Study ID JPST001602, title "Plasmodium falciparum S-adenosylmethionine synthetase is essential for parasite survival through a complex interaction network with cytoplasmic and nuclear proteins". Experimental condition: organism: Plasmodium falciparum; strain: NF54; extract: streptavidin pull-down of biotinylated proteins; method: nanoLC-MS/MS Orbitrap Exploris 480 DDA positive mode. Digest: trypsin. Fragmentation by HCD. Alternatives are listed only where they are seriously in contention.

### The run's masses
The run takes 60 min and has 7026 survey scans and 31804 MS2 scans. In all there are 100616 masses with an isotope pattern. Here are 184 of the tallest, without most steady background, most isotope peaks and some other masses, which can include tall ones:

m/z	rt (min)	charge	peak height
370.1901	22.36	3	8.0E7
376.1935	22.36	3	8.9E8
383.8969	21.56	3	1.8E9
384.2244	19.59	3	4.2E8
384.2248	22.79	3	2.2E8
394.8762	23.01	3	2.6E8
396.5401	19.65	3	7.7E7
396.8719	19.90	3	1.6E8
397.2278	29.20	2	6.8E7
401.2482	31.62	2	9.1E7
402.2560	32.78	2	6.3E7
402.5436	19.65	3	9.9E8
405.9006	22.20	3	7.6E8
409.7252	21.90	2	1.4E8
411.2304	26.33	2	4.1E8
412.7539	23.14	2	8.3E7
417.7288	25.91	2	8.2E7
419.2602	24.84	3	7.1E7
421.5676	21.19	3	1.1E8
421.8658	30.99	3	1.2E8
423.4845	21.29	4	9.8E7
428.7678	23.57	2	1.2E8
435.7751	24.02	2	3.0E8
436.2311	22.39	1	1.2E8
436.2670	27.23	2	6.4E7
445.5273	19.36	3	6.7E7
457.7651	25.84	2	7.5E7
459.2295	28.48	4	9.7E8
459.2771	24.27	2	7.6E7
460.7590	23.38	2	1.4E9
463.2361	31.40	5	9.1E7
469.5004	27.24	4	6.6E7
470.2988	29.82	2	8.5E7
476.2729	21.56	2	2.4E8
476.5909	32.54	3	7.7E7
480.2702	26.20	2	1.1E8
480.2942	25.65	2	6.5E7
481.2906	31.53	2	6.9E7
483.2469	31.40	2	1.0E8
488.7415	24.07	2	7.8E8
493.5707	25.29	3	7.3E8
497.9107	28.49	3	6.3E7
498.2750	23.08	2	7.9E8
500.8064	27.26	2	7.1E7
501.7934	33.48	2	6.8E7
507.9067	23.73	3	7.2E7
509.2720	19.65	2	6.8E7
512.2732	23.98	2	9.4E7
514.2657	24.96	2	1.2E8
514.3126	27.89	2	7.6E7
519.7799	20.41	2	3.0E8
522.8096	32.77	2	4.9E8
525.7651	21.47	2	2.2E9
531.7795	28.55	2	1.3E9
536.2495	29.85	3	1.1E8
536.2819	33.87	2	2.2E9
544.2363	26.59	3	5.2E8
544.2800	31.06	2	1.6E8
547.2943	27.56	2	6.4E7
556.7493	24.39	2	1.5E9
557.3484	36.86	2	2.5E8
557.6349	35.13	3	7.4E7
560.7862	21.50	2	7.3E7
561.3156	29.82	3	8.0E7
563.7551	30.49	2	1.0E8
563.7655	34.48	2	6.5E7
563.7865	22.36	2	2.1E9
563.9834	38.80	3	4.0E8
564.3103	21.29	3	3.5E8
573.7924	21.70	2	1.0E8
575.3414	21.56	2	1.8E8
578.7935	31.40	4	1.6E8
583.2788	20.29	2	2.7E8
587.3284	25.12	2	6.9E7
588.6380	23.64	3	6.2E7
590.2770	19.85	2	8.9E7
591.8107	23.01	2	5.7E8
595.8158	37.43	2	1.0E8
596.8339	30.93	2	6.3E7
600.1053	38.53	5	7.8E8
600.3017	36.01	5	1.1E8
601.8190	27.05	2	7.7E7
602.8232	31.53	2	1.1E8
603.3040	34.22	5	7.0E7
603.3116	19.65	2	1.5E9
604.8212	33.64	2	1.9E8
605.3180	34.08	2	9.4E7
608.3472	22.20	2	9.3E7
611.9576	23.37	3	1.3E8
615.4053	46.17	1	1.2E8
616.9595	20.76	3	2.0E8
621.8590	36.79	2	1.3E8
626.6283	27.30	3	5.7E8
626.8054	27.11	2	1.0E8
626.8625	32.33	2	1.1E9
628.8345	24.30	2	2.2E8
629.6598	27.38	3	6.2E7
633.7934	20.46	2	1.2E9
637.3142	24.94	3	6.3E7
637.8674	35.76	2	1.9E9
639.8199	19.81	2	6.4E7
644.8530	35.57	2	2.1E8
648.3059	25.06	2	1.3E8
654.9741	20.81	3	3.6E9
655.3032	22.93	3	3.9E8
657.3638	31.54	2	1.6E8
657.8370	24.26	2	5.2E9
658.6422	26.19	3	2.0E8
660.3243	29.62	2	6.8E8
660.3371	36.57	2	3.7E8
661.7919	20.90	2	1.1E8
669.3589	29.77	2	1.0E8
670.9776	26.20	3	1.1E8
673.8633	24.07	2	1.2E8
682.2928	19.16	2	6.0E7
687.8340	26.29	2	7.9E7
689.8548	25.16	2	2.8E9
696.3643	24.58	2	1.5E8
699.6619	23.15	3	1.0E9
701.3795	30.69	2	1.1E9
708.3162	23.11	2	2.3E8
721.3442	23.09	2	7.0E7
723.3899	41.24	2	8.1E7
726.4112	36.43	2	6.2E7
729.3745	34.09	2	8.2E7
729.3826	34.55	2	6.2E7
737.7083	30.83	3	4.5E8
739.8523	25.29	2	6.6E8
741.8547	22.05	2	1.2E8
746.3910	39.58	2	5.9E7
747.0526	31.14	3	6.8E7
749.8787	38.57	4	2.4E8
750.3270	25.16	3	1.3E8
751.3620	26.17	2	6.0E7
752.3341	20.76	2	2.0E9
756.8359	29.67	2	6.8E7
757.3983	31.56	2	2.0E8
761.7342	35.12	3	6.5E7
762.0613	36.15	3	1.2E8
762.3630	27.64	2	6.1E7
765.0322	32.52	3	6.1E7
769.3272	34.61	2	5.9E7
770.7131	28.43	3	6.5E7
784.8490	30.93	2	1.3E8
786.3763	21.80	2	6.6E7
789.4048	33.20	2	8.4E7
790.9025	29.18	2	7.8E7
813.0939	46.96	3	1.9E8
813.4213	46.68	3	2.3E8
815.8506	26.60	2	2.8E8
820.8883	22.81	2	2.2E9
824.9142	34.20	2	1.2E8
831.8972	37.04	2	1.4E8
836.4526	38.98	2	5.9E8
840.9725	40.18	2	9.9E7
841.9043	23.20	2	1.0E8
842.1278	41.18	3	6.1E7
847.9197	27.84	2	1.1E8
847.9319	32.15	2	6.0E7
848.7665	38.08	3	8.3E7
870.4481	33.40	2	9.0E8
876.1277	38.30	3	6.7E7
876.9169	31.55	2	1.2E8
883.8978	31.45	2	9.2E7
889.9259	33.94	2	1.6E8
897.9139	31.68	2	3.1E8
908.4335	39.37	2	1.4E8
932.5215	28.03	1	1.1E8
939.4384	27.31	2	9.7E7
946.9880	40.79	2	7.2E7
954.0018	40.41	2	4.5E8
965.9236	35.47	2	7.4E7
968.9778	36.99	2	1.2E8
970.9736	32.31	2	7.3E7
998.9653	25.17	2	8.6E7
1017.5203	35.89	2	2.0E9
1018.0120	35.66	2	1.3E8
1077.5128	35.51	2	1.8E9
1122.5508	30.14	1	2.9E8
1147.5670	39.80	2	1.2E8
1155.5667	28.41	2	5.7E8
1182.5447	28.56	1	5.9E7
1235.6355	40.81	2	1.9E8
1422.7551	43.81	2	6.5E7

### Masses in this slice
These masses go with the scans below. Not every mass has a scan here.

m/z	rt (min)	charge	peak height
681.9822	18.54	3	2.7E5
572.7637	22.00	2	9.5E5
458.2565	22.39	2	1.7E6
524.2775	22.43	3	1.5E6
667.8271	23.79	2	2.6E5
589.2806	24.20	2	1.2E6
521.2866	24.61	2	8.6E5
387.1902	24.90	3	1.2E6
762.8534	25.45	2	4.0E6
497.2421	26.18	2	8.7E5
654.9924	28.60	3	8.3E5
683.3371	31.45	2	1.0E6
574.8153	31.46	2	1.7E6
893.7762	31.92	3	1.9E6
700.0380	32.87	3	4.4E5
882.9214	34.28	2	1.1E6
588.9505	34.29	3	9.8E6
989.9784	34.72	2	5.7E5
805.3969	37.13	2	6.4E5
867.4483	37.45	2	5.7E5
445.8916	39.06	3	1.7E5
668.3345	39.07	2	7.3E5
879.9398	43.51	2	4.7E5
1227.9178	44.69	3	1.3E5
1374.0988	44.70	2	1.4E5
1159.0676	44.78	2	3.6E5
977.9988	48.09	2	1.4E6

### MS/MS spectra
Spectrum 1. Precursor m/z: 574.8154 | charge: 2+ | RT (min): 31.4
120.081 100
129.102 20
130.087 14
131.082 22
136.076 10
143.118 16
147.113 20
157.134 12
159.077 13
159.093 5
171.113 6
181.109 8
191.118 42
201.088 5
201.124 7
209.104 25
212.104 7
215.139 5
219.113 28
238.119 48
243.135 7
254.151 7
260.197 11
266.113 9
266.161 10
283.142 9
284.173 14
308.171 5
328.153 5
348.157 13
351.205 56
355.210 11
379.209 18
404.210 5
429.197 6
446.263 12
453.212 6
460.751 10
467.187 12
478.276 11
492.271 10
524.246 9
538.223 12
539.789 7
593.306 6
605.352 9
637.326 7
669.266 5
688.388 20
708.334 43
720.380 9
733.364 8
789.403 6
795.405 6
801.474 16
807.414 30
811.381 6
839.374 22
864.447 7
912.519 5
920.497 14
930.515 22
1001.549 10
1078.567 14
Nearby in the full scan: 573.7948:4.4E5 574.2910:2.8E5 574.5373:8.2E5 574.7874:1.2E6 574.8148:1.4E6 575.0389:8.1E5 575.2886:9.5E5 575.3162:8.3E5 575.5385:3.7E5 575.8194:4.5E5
Best candidate: FAELLEGEIK 99%
Peak assignments: 147.113 is y1+ | 260.197 is y2+ | 446.263 is y4+ | 688.388 is y6+ | 801.474 is y7+ | 930.515 is y8+ | 1001.549 is y9+ | 219.113 is b2+ | 348.157 is b3+ | 129.102 is y1-H2O+ | 130.087 is y1-NH3+ | 492.271 is y9-H2O++ | 191.118 is a2+ | 429.197 is int. LEGE | 120.081 is imm F

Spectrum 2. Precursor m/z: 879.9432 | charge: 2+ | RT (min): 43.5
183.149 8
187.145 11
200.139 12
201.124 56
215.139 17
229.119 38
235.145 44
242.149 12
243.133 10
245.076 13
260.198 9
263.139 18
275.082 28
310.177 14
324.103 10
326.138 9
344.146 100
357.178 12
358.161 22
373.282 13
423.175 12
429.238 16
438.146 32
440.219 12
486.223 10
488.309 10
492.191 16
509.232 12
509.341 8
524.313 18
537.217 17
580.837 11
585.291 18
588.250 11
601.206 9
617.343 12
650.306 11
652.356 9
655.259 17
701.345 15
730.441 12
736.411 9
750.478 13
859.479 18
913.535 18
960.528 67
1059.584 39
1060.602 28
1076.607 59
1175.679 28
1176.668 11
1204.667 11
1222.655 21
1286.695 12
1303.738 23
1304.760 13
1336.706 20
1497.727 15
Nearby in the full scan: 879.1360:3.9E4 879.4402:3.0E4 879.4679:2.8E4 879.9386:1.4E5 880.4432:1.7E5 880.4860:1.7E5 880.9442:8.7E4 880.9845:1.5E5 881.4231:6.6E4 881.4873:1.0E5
Best candidate: VYC[Carbamidomethyl]NYVTEIEDLIK 90%
Peak assignments: 260.198 is y2+ | 373.282 is y3+ | 488.309 is y4+ | 617.343 is y5+ | 730.441 is y6+ | 859.479 is y7+ | 960.528 is y8+ | 1059.584 is y9+ | 1222.655 is y10+ | 1336.706 is y11+ | 263.139 is b2+ | 423.175 is b3+ | 537.217 is b4+ | 1204.667 is y10-H2O+ | 235.145 is a2+ | 358.161 is int. IED | 438.146 is int. YC[Carbamidomethyl]N | 601.206 is int. YC[Carbamidomethyl]NY
Probable co-eluting peptide: VEDIQVYYLLTLYK (2+, m/z 880.49): 229.119 is b2+ | 310.177 is y2+ | 344.146 is b3+ | 524.313 is y4+ | 585.291 is b5+ | 750.478 is y6+ | 1076.607 is y8+ | 1175.679 is y9+ | 1303.738 is y10+

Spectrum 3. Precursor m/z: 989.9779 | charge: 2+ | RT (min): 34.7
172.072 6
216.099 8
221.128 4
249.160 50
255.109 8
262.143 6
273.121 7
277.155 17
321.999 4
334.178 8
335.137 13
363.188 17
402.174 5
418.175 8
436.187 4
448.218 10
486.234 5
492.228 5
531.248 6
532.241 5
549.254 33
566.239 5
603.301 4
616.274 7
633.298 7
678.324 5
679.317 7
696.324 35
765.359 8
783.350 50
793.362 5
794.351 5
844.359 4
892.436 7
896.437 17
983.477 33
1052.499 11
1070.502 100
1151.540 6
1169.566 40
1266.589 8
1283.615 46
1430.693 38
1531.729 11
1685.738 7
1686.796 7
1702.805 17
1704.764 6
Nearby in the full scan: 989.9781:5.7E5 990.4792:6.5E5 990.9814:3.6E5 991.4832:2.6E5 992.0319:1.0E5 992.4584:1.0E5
Best candidate: LYGNTFNVSSLSFGETDK 99%
Peak assignments: 262.143 is y2+ | 363.188 is y3+ | 492.228 is y4+ | 549.254 is y5+ | 783.350 is y7+ | 896.437 is y8+ | 983.477 is y9+ | 1070.502 is y10+ | 1169.566 is y11+ | 1531.729 is y14+ | 1702.805 is y16+ | 277.155 is b2+ | 334.178 is b3+ | 448.218 is b4+ | 696.324 is b6+ | 1283.615 is b12+ | 1430.693 is b13+ | 1052.499 is y10-H2O+ | 1151.540 is y11-H2O+ | 633.298 is y12-H2O++ | 1685.738 is y16-NH3+ | 531.248 is b5-H2O+ | 532.241 is b5-NH3+ | 678.324 is b6-H2O+ | 679.317 is b6-NH3+ | 793.362 is b7-NH3+ | 892.436 is b8-NH3+ | 1266.589 is b12-NH3+ | 249.160 is a2+ | 172.072 is int. GN | 216.099 is int. NT | 255.109 is int. GNT-H2O | 273.121 is int. GNT | 335.137 is int. YGN

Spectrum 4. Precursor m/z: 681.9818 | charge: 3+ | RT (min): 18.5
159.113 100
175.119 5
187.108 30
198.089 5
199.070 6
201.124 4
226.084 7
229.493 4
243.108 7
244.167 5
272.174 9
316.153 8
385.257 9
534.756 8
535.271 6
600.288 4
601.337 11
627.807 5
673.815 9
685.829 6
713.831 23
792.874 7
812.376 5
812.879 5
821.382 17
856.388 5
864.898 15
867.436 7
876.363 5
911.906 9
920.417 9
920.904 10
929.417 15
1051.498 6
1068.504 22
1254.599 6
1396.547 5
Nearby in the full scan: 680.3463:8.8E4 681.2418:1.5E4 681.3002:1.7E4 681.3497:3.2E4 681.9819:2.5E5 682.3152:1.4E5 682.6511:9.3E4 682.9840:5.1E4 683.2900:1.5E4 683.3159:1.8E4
Best candidate: SVESGGTGDSVSNHESELPR 99%
Peak assignments: 175.119 is y1+ | 272.174 is y2+ | 385.257 is y3+ | 601.337 is y5+ | 867.436 is y7+ | 1068.504 is y9+ | 534.756 is y9++ | 1254.599 is y11+ | 627.807 is y11++ | 713.831 is y13++ | 792.874 is y15++ | 821.382 is y16++ | 864.898 is y17++ | 929.417 is y18++ | 187.108 is b2+ | 316.153 is b3+ | 1051.498 is y9-NH3+ | 812.376 is y16-H2O++ | 812.879 is y16-NH3++ | 856.388 is y17-NH3++ | 920.417 is y18-H2O++ | 920.904 is y18-NH3++ | 159.113 is a2+

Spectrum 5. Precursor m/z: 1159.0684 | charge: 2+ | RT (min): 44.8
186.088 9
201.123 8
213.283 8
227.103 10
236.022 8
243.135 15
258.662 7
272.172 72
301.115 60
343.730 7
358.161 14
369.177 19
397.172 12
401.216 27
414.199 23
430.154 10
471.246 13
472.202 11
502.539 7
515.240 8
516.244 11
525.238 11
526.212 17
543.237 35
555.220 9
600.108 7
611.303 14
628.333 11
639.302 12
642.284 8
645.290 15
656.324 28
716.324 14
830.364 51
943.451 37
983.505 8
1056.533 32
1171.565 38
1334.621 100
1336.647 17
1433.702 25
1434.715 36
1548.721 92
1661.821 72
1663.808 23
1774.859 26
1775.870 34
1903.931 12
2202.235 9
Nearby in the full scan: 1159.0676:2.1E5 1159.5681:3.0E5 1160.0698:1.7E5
Best candidate: ANDLEILDVYDLINAEDEPR 99%
Peak assignments: 272.172 is y2+ | 401.216 is y3+ | 516.244 is y4+ | 645.290 is y5+ | 716.324 is y6+ | 830.364 is y7+ | 943.451 is y8+ | 1056.533 is y9+ | 1171.565 is y10+ | 1334.621 is y11+ | 1433.702 is y12+ | 1548.721 is y13+ | 1661.821 is y14+ | 1903.931 is y16+ | 186.088 is b2+ | 301.115 is b3+ | 414.199 is b4+ | 543.237 is b5+ | 656.324 is b6+ | 983.505 is b9+ | 397.172 is b4-NH3+ | 525.238 is b5-H2O+ | 526.212 is b5-NH3+ | 639.302 is b6-NH3+ | 628.333 is a6+ | 227.103 is int. EP | 243.135 is int. LE | 358.161 is int. DLE | 471.246 is int. DLEI | 472.202 is int. NDLE | 1434.715 is y12+ iso1

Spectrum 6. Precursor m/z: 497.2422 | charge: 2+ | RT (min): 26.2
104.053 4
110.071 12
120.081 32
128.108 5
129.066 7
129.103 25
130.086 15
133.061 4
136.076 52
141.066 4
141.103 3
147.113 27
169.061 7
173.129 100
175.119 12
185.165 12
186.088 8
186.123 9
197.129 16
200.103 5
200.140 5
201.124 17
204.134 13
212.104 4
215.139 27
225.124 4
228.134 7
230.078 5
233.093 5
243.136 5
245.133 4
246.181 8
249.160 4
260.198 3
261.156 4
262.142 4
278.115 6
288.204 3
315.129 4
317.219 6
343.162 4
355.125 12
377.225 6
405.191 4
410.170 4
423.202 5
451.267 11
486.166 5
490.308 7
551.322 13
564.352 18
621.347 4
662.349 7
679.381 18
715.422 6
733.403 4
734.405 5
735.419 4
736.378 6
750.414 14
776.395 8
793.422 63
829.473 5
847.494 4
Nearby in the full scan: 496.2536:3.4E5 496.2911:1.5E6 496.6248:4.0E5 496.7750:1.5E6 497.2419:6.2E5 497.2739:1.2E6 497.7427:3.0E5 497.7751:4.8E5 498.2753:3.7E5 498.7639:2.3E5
Best candidate: EGADMLMVK 90%
Peak assignments: 147.113 is y1+ | 246.181 is y2+ | 377.225 is y3+ | 490.308 is y4+ | 621.347 is y5+ | 736.378 is y6+ | 129.103 is y1-H2O+ | 130.086 is y1-NH3+ | 169.061 is b2-H2O+ | 355.125 is b4-H2O+ | 486.166 is b5-H2O+ | 104.053 is imm M

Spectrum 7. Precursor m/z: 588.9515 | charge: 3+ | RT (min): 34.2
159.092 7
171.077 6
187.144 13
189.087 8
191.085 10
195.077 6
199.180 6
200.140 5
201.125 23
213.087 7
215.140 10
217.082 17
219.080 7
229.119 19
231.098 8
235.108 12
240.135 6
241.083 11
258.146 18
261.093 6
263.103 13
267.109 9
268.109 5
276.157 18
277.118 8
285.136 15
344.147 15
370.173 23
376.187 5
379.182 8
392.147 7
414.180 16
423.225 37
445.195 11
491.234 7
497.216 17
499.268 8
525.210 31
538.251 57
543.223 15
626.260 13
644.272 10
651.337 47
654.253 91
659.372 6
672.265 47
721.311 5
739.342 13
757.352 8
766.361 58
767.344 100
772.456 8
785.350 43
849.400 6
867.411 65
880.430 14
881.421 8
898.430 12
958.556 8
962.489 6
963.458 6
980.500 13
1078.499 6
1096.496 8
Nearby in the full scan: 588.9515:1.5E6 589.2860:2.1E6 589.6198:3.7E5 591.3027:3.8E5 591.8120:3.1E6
Best candidate: EEFHEILTDIDFEK 99%
Peak assignments: 276.157 is y2+ | 423.225 is y3+ | 538.251 is y4+ | 651.337 is y5+ | 766.361 is y6+ | 867.411 is y7+ | 980.500 is y8+ | 543.223 is b4+ | 672.265 is b5+ | 785.350 is b6+ | 898.430 is b7+ | 258.146 is y2-H2O+ | 849.400 is y7-H2O+ | 962.489 is y8-H2O+ | 963.458 is y8-NH3+ | 241.083 is b2-H2O+ | 525.210 is b4-H2O+ | 654.253 is b5-H2O+ | 767.344 is b6-H2O+ | 880.430 is b7-H2O+ | 491.234 is b8-H2O++ | 1096.496 is b9-H2O+ | 231.098 is a2+ | 644.272 is a5+ | 757.352 is a6+ | 187.144 is int. LT-CO | 189.087 is int. TD-CO | 201.125 is int. DI-CO | 215.140 is int. LT | 217.082 is int. TD | 229.119 is int. DI | 235.108 is int. DF-CO | 263.103 is int. DF | 267.109 is int. HE | 277.118 is int. EF | 285.136 is int. FH | 344.147 is int. DID | 376.187 is int. IDF | 392.147 is int. DFE | 414.180 is int. EFH | 445.195 is int. TDID

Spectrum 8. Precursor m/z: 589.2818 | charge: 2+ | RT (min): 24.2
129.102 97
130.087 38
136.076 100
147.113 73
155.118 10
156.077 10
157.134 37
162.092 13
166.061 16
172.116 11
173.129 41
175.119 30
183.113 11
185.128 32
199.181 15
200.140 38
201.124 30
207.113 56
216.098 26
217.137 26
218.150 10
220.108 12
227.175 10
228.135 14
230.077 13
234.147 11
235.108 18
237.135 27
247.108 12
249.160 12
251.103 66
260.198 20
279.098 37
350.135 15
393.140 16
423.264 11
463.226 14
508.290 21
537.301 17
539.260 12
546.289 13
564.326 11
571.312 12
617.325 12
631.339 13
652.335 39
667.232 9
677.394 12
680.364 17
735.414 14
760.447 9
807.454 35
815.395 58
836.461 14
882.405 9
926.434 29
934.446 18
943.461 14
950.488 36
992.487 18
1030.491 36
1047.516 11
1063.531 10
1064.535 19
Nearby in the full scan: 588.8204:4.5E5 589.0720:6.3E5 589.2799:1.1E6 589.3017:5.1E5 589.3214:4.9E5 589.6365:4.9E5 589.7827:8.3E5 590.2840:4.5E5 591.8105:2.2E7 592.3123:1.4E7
Best candidate: FSQYDNYLK 99%
Peak assignments: 147.113 is y1+ | 260.198 is y2+ | 423.264 is y3+ | 537.301 is y4+ | 652.335 is y5+ | 815.395 is y6+ | 943.461 is y7+ | 1030.491 is y8+ | 235.108 is b2+ | 129.102 is y1-H2O+ | 130.087 is y1-NH3+ | 926.434 is y7-NH3+ | 463.226 is y7-H2O++ | 207.113 is a2+ | 393.140 is int. YDN | 136.076 is imm Y

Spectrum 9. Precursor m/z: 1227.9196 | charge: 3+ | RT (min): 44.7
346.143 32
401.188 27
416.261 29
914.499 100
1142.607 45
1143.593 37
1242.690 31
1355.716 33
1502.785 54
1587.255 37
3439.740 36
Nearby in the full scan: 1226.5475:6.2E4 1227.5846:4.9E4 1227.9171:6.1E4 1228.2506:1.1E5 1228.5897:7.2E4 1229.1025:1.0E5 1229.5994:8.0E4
Best candidate: VDMYGPSDC[Carbamidomethyl]EDNFIHSVVIFNVDLPINQESVK with an M+1 precursor 45%; or VDMYGPSDC[Carbamidomethyl]EDN[Deamidated]FIHSVVIFNVDLPINQESVK 10%
Deamidation and a 13C precursor both add about 1 Da.
Peak assignments (top candidate): 914.499 is y8+ | 1142.607 is y10+ | 1355.716 is y12+ | 1502.785 is y13+ | 346.143 is b3+

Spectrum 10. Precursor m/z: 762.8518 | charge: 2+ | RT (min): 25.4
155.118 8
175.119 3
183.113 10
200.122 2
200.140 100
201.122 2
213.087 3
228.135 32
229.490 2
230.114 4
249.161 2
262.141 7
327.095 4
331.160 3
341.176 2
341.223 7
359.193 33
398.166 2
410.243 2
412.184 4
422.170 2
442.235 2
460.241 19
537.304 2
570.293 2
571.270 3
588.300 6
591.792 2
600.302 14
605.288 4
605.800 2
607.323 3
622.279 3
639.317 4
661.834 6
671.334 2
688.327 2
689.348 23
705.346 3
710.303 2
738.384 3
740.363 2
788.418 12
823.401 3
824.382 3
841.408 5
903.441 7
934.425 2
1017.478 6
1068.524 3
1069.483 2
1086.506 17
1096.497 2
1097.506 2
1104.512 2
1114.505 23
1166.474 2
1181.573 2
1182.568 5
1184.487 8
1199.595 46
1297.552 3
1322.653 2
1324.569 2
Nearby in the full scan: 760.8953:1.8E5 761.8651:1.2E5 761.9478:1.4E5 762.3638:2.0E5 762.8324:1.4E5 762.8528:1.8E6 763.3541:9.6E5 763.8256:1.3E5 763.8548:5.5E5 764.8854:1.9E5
Best candidate: NILS[Phospho]NDVTQTPDK 99%
Peak assignments: 262.141 is y2+ | 359.193 is y3+ | 460.241 is y4+ | 588.300 is y5+ | 689.348 is y6+ | 788.418 is y7+ | 903.441 is y8+ | 1017.478 is y9+ | 1184.487 is y10+ | 228.135 is b2+ | 341.223 is b3+ | 442.235 is y4-H2O+ | 570.293 is y5-H2O+ | 571.270 is y5-NH3+ | 671.334 is y6-H2O+ | 1086.506 is y10-H3PO4+ | 1166.474 is y10-H2O+ | 1199.595 is y11-H3PO4+ | 600.302 is y11-H3PO4++ | 410.243 is b4-H3PO4+ | 639.317 is b6-H3PO4+ | 738.384 is b7-H3PO4+ | 200.140 is a2+ | 183.113 is int. VT-H2O | 201.122 is int. VT | 213.087 is int. PD | 230.114 is int. TQ | 331.160 is int. TQT

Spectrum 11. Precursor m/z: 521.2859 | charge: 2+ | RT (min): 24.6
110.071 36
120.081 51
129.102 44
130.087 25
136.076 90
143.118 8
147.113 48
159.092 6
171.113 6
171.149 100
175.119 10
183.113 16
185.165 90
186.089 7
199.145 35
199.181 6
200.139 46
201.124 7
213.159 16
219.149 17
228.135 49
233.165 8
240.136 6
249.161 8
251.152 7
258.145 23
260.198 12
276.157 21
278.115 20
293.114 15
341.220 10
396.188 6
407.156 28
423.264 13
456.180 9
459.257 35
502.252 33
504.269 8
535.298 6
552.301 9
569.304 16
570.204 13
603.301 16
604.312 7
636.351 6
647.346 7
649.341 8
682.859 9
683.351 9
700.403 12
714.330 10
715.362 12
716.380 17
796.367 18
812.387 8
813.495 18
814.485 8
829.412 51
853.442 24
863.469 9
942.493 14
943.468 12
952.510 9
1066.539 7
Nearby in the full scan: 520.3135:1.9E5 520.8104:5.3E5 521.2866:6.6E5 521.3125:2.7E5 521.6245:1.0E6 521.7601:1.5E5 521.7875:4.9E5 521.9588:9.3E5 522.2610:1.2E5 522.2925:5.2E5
Best candidate: VINYEYIK 99%
Peak assignments: 147.113 is y1+ | 260.198 is y2+ | 423.264 is y3+ | 552.301 is y4+ | 715.362 is y5+ | 829.412 is y6+ | 942.493 is y7+ | 213.159 is b2+ | 129.102 is y1-H2O+ | 130.087 is y1-NH3+ | 812.387 is y6-NH3+ | 185.165 is a2+ | 407.156 is int. NYE | 456.180 is int. YEY | 136.076 is imm Y

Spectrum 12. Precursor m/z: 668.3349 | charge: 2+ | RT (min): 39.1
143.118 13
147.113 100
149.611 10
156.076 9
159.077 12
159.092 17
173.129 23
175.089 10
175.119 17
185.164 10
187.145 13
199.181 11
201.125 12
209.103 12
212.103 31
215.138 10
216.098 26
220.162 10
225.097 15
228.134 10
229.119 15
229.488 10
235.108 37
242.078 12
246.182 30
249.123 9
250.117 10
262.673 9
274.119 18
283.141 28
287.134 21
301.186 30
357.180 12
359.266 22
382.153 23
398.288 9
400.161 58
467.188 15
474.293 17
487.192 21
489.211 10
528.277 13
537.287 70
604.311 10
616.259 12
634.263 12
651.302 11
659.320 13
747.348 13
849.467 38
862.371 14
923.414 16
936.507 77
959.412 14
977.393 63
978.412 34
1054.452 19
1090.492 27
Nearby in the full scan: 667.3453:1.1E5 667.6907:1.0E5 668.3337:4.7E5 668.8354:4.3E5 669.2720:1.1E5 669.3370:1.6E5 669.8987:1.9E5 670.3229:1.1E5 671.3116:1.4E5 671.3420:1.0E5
Best candidate: DFHSFLDDIVK 99%
Peak assignments: 147.113 is y1+ | 246.182 is y2+ | 359.266 is y3+ | 474.293 is y4+ | 849.467 is y7+ | 936.507 is y8+ | 537.287 is y9++ | 400.161 is b3+ | 487.192 is b4+ | 634.263 is b5+ | 747.348 is b6+ | 862.371 is b7+ | 977.393 is b8+ | 489.211 is b8++ | 1090.492 is b9+ | 528.277 is y9-H2O++ | 382.153 is b3-H2O+ | 616.259 is b5-H2O+ | 235.108 is a2+ | 659.320 is parent-H2O++ | 201.125 is int. LD-CO | 225.097 is int. HS | 229.119 is int. LD

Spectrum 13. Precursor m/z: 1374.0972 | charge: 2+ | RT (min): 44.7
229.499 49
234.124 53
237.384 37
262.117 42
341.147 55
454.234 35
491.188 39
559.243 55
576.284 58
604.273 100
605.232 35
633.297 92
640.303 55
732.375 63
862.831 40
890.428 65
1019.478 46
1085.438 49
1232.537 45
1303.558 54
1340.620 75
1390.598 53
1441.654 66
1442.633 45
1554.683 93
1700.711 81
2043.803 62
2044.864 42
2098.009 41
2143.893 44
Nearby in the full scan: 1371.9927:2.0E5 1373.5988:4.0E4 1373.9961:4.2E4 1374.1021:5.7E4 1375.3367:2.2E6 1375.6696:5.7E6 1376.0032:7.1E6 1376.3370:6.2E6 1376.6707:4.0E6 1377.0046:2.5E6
Best candidate: NFDNIVLDDFYSAFDSQDNYESK with an M+1 precursor 90%
Peak assignments: 640.303 is y5+ | 1085.438 is y9+ | 1303.558 is y11+ | 1390.598 is y12+ | 1700.711 is y14+ | 262.117 is b2+ | 491.188 is b4+ | 604.273 is b5+ | 234.124 is a2+

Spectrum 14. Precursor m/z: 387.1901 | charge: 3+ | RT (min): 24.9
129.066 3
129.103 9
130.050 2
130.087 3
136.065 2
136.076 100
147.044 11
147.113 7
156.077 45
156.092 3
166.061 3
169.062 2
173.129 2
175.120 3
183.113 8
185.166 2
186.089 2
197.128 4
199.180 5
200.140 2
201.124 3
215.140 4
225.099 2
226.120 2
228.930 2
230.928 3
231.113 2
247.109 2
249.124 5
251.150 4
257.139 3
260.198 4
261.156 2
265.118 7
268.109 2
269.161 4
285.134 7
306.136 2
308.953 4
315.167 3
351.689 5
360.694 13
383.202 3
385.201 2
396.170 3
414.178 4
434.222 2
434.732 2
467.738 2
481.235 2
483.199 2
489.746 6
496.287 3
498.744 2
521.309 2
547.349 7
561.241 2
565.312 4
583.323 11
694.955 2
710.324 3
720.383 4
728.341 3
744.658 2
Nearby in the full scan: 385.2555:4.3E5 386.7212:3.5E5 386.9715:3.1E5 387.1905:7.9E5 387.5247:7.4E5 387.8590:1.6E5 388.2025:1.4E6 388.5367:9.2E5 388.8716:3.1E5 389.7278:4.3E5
Best candidate: YEFHSLNIH 99%
Peak assignments: 156.077 is y1+ | 269.161 is y2+ | 383.202 is y3+ | 496.287 is y4+ | 583.323 is y5+ | 720.383 is y6+ | 360.694 is y6++ | 434.222 is y7++ | 498.744 is y8++ | 251.150 is y2-H2O+ | 565.312 is y5-H2O+ | 351.689 is y6-H2O++ | 489.746 is y8-H2O++ | 265.118 is a2+ | 173.129 is int. SL-CO | 183.113 is int. SL-H2O | 201.124 is int. SL | 225.099 is int. HS | 257.139 is int. FH-CO | 285.134 is int. FH | 315.167 is int. SLN | 414.178 is int. EFH | 136.076 is imm Y

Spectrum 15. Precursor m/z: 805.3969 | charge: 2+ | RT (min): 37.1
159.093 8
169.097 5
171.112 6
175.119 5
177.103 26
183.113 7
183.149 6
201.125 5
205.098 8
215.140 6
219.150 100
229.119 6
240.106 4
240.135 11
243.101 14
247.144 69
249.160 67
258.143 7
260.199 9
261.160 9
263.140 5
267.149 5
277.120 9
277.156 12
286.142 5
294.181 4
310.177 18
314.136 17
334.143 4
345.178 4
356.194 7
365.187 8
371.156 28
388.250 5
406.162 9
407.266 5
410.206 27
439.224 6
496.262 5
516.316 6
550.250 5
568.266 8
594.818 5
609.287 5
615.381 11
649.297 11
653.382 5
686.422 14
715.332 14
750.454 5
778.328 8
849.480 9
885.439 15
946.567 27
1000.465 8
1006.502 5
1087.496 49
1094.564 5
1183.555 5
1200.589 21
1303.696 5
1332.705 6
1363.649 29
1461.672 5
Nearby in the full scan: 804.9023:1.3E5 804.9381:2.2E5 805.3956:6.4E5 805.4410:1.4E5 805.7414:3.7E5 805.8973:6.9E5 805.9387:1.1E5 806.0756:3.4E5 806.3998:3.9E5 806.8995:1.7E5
Best candidate: FVYISDGLFEEKY 99%
Peak assignments: 310.177 is y2+ | 439.224 is y3+ | 568.266 is y4+ | 715.332 is y5+ | 885.439 is y7+ | 1000.465 is y8+ | 1087.496 is y9+ | 1200.589 is y10+ | 1363.649 is y11+ | 247.144 is b2+ | 410.206 is b3+ | 550.250 is y4-H2O+ | 1183.555 is y10-NH3+ | 219.150 is a2+ | 171.112 is int. GL | 183.113 is int. IS-H2O | 201.125 is int. IS | 249.160 is int. YI-CO | 261.160 is int. LF | 263.140 is int. VY | 277.120 is int. FE | 277.156 is int. YI | 286.142 is int. DGL | 406.162 is int. FEE

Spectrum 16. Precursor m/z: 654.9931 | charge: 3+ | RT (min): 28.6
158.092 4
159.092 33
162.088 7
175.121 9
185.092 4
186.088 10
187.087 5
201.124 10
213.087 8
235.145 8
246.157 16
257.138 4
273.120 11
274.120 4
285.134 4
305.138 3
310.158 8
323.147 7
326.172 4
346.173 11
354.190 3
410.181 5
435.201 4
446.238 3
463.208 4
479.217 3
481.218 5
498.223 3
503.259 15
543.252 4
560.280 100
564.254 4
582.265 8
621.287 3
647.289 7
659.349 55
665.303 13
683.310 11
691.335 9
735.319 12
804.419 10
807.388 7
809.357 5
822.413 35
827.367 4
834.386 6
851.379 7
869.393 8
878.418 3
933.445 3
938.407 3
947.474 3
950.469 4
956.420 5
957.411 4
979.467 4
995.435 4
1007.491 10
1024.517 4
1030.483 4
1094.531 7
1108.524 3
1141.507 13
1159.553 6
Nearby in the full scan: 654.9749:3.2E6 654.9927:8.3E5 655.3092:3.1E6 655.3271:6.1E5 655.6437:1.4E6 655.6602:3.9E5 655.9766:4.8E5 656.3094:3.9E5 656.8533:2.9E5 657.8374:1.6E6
Best candidate: HQAK[Biotin]IPDLVTDENEK 35%
Peak assignments: 735.319 is y6+ | 834.386 is y7+ | 947.474 is y8+ | 1159.553 is y10+ | 691.335 is b4+ | 346.173 is b4++ | 804.419 is b5+ | 187.087 is y3-NH3++

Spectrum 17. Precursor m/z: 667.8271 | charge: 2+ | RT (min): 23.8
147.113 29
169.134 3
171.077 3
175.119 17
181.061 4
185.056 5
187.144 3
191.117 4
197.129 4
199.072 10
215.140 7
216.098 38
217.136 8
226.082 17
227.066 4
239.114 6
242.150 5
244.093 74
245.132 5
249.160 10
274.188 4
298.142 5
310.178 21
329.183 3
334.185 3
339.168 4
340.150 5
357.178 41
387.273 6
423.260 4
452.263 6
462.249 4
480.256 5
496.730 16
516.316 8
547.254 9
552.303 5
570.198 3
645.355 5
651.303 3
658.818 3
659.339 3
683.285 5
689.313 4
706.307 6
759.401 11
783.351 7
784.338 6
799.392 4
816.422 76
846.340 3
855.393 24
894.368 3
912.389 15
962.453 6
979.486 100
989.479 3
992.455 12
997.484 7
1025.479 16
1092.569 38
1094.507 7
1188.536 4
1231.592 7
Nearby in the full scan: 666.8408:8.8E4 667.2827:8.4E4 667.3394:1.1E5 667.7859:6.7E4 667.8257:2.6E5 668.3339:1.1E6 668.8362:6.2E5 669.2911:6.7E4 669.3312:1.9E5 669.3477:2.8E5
Best candidate: AGITHGMDELYK 99%
Peak assignments: 147.113 is y1+ | 310.178 is y2+ | 423.260 is y3+ | 552.303 is y4+ | 855.393 is y7+ | 992.455 is y8+ | 496.730 is y8++ | 547.254 is y9++ | 242.150 is b3+ | 480.256 is b5+ | 783.351 is b8+ | 912.389 is b9+ | 1025.479 is b10+ | 1188.536 is b11+ | 462.249 is b5-H2O+ | 452.263 is a5+ | 997.484 is a10+ | 658.818 is parent-H2O++

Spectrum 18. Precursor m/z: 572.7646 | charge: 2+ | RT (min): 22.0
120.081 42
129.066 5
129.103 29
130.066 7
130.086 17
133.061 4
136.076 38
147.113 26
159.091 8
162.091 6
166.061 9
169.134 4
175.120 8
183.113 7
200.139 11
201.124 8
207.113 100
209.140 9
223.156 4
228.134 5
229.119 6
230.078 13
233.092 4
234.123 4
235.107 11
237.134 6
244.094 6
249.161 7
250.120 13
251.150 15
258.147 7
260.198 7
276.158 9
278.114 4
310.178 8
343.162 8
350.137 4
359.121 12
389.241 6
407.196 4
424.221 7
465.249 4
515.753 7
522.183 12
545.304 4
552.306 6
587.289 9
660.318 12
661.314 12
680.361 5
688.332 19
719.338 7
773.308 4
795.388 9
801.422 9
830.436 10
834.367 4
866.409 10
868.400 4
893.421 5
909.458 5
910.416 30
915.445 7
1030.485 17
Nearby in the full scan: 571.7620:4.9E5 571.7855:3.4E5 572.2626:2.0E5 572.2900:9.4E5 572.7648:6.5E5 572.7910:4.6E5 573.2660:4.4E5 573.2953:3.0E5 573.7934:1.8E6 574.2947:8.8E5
Best candidate: SFDDQYIEK 99%
Peak assignments: 147.113 is y1+ | 276.158 is y2+ | 389.241 is y3+ | 552.306 is y4+ | 680.361 is y5+ | 795.388 is y6+ | 910.416 is y7+ | 235.107 is b2+ | 350.137 is b3+ | 129.103 is y1-H2O+ | 130.086 is y1-NH3+ | 258.147 is y2-H2O+ | 207.113 is a2+ | 244.094 is int. DQ | 359.121 is int. DDQ | 522.183 is int. DDQY | 120.081 is imm F | 136.076 is imm Y

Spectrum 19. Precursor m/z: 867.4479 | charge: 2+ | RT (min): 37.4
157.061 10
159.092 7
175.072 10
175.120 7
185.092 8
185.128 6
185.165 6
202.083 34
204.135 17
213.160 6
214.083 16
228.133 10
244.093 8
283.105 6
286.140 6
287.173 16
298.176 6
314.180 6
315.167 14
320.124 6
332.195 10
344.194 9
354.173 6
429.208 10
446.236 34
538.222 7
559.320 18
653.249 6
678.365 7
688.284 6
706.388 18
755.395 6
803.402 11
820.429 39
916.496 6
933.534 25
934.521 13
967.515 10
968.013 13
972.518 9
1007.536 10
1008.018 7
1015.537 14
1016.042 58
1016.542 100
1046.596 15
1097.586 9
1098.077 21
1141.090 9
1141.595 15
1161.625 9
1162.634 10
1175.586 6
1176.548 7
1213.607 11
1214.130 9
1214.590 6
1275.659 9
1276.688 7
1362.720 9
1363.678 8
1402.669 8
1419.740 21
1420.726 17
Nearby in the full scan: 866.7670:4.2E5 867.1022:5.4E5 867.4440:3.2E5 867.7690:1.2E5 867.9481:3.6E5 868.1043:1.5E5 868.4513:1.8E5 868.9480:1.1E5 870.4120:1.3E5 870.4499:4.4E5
Best candidate: SGGLGSNDLINFLNQGK 99%
Peak assignments: 204.135 is y2+ | 332.195 is y3+ | 446.236 is y4+ | 559.320 is y5+ | 706.388 is y6+ | 820.429 is y7+ | 1046.596 is y9+ | 1161.625 is y10+ | 1275.659 is y11+ | 1362.720 is y12+ | 1419.740 is y13+ | 202.083 is b3+ | 315.167 is b4+ | 688.284 is b8+ | 1175.586 is b12+ | 1402.669 is b14+ | 314.180 is y3-H2O+ | 429.208 is y4-NH3+ | 803.402 is y7-NH3+ | 916.496 is y8-NH3+ | 354.173 is b5-H2O+ | 287.173 is a4+ | 228.133 is int. GGL | 1162.634 is y10+ iso1

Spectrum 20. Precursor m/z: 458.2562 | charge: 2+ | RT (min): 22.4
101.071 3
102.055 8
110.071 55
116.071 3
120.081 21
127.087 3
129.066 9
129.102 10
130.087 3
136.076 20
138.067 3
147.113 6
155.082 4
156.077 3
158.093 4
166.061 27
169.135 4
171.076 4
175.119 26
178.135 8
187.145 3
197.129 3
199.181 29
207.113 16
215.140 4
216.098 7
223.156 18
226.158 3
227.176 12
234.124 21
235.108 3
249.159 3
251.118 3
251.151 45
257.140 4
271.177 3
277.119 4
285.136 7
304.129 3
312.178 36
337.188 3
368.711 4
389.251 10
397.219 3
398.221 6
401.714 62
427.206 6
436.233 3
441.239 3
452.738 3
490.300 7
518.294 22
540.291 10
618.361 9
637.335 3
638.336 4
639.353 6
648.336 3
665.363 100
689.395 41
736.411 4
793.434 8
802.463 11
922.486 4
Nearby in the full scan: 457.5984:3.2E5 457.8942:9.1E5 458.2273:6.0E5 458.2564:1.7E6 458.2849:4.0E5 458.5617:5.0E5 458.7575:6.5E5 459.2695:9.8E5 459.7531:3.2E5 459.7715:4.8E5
Best candidate: LHFETIR 98%
Peak assignments: 175.119 is y1+ | 389.251 is y3+ | 518.294 is y4+ | 665.363 is y5+ | 401.714 is y6++ | 251.151 is b2+ | 398.221 is b3+ | 158.093 is y1-NH3+ | 271.177 is y2-NH3+ | 648.336 is y5-NH3+ | 223.156 is a2+ | 187.145 is int. TI-CO | 197.129 is int. TI-H2O | 215.140 is int. TI | 257.140 is int. HF-CO | 277.119 is int. FE | 285.136 is int. HF | 102.055 is imm E | 110.071 is imm H | 120.081 is imm F

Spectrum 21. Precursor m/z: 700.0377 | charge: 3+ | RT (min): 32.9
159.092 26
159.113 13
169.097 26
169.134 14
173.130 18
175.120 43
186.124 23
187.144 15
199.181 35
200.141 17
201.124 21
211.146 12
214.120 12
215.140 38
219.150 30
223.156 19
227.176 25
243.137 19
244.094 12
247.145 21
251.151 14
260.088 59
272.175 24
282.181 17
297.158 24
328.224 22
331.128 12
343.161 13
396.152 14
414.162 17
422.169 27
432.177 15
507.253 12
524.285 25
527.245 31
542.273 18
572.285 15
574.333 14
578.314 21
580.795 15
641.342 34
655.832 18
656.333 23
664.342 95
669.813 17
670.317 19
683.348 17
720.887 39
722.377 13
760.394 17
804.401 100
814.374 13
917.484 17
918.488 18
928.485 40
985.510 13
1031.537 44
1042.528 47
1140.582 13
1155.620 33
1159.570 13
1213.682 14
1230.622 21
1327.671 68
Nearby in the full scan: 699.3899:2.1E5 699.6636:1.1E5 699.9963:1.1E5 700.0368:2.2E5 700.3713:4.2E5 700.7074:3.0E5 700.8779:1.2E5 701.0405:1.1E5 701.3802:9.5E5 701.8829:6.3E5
Best candidate: SGDATLILPAQNIYVETHR 99%
Peak assignments: 175.120 is y1+ | 542.273 is y4+ | 641.342 is y5+ | 804.401 is y6+ | 917.484 is y7+ | 1031.537 is y8+ | 1159.570 is y9+ | 1230.622 is y10+ | 1327.671 is y11+ | 664.342 is y11++ | 720.887 is y12++ | 260.088 is b3+ | 331.128 is b4+ | 432.177 is b5+ | 507.253 is y8-H2O++ | 655.832 is y11-NH3++ | 414.162 is b5-H2O+ | 527.245 is b6-H2O+ | 169.097 is int. PA | 187.144 is int. TL-CO | 199.181 is int. LI-CO | 211.146 is int. LP | 215.140 is int. TL | 227.176 is int. LI | 244.094 is int. GDA | 282.181 is int. LPA | 297.158 is int. PAQ | 328.224 is int. TLI | 524.285 is int. PAQNI | 656.333 is y11-NH3++ iso1 | 918.488 is y7+ iso1

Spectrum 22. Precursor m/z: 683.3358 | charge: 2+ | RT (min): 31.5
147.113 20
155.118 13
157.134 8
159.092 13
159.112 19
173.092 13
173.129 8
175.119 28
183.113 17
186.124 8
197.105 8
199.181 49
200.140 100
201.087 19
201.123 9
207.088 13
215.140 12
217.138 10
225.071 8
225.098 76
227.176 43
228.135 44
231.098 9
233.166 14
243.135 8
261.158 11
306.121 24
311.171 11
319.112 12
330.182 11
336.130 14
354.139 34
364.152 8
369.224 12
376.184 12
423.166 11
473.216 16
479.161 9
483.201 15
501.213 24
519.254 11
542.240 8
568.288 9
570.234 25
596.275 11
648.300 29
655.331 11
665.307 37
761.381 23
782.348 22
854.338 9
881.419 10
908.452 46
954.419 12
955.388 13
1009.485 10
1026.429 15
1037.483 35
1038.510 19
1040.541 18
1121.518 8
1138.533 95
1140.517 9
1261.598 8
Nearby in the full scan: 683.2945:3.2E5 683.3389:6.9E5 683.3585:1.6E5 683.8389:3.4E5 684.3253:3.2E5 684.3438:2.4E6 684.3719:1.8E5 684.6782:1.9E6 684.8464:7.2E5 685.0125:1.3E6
Best candidate: NLTEFLENTER 99%
Peak assignments: 175.119 is y1+ | 519.254 is y4+ | 648.300 is y5+ | 761.381 is y6+ | 908.452 is y7+ | 1037.483 is y8+ | 1138.533 is y9+ | 228.135 is b2+ | 1121.518 is y9-NH3+ | 311.171 is b3-H2O+ | 200.140 is a2+

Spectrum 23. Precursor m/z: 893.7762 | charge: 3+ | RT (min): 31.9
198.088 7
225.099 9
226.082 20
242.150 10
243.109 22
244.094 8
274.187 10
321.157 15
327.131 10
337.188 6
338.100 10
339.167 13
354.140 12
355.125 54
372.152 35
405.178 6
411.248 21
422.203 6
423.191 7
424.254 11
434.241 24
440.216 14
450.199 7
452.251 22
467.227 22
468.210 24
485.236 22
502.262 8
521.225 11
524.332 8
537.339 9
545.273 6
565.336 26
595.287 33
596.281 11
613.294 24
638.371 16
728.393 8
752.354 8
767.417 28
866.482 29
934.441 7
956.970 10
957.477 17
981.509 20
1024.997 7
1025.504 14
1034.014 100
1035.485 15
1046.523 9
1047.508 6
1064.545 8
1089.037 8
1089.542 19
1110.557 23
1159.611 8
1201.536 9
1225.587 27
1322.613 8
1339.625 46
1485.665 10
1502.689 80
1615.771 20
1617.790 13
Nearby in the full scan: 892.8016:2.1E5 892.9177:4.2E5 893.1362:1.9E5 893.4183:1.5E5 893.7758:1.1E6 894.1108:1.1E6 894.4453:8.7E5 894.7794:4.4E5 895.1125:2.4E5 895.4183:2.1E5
Best candidate: QNELQPGPSLIYNDEDVENLHVR 99%
Peak assignments: 274.187 is y2+ | 411.248 is y3+ | 524.332 is y4+ | 638.371 is y5+ | 767.417 is y6+ | 866.482 is y7+ | 981.509 is y8+ | 1110.557 is y9+ | 1225.587 is y10+ | 1339.625 is y11+ | 1502.689 is y12+ | 1615.771 is y13+ | 956.970 is y16++ | 1034.014 is y18++ | 243.109 is b2+ | 372.152 is b3+ | 485.236 is b4+ | 613.294 is b5+ | 1064.545 is b10+ | 1322.613 is y11-NH3+ | 1485.665 is y12-NH3+ | 1024.997 is y18-H2O++ | 1025.504 is y18-NH3++ | 1089.037 is y19-H2O++ | 1089.542 is y19-NH3++ | 225.099 is b2-H2O+ | 226.082 is b2-NH3+ | 354.140 is b3-H2O+ | 355.125 is b3-NH3+ | 467.227 is b4-H2O+ | 468.210 is b4-NH3+ | 595.287 is b5-H2O+ | 1046.523 is b10-H2O+ | 1047.508 is b10-NH3+ | 1159.611 is b11-H2O+ | 242.150 is int. LQ | 244.094 is int. NE | 339.167 is int. PGPS | 452.251 is int. PGPSL | 565.336 is int. PGPSLI | 957.477 is y16++ iso1

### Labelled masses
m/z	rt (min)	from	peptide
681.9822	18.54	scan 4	SVESGGTGDSVSNHESELPR
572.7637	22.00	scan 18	SFDDQYIEK
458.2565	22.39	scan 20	LHFETIR
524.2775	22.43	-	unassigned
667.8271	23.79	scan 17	AGITHGMDELYK
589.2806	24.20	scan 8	FSQYDNYLK
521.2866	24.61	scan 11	VINYEYIK
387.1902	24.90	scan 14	YEFHSLNIH
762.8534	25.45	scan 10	NILS[Phospho]NDVTQTPDK
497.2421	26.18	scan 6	EGADMLMVK
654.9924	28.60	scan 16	HQAK[Biotin]IPDLVTDENEK (only a guess)
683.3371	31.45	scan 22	NLTEFLENTER
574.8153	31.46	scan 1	FAELLEGEIK
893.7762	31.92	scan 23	QNELQPGPSLIYNDEDVENLHVR
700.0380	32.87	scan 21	SGDATLILPAQNIYVETHR
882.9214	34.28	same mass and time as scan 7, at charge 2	EEFHEILTDIDFEK
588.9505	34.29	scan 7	EEFHEILTDIDFEK
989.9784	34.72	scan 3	LYGNTFNVSSLSFGETDK
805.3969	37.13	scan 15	FVYISDGLFEEKY
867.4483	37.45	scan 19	SGGLGSNDLINFLNQGK
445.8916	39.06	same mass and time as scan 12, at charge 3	DFHSFLDDIVK
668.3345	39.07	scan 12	DFHSFLDDIVK
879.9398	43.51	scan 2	VYC[Carbamidomethyl]NYVTEIEDLIK
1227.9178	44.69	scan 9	VDMYGPSDC[Carbamidomethyl]EDNFIHSVVIFNVDLPINQESVK with an M+1 precursor (only a guess)
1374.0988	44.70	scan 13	NFDNIVLDDFYSAFDSQDNYESK with an M+1 precursor
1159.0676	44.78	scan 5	ANDLEILDVYDLINAEDEPR
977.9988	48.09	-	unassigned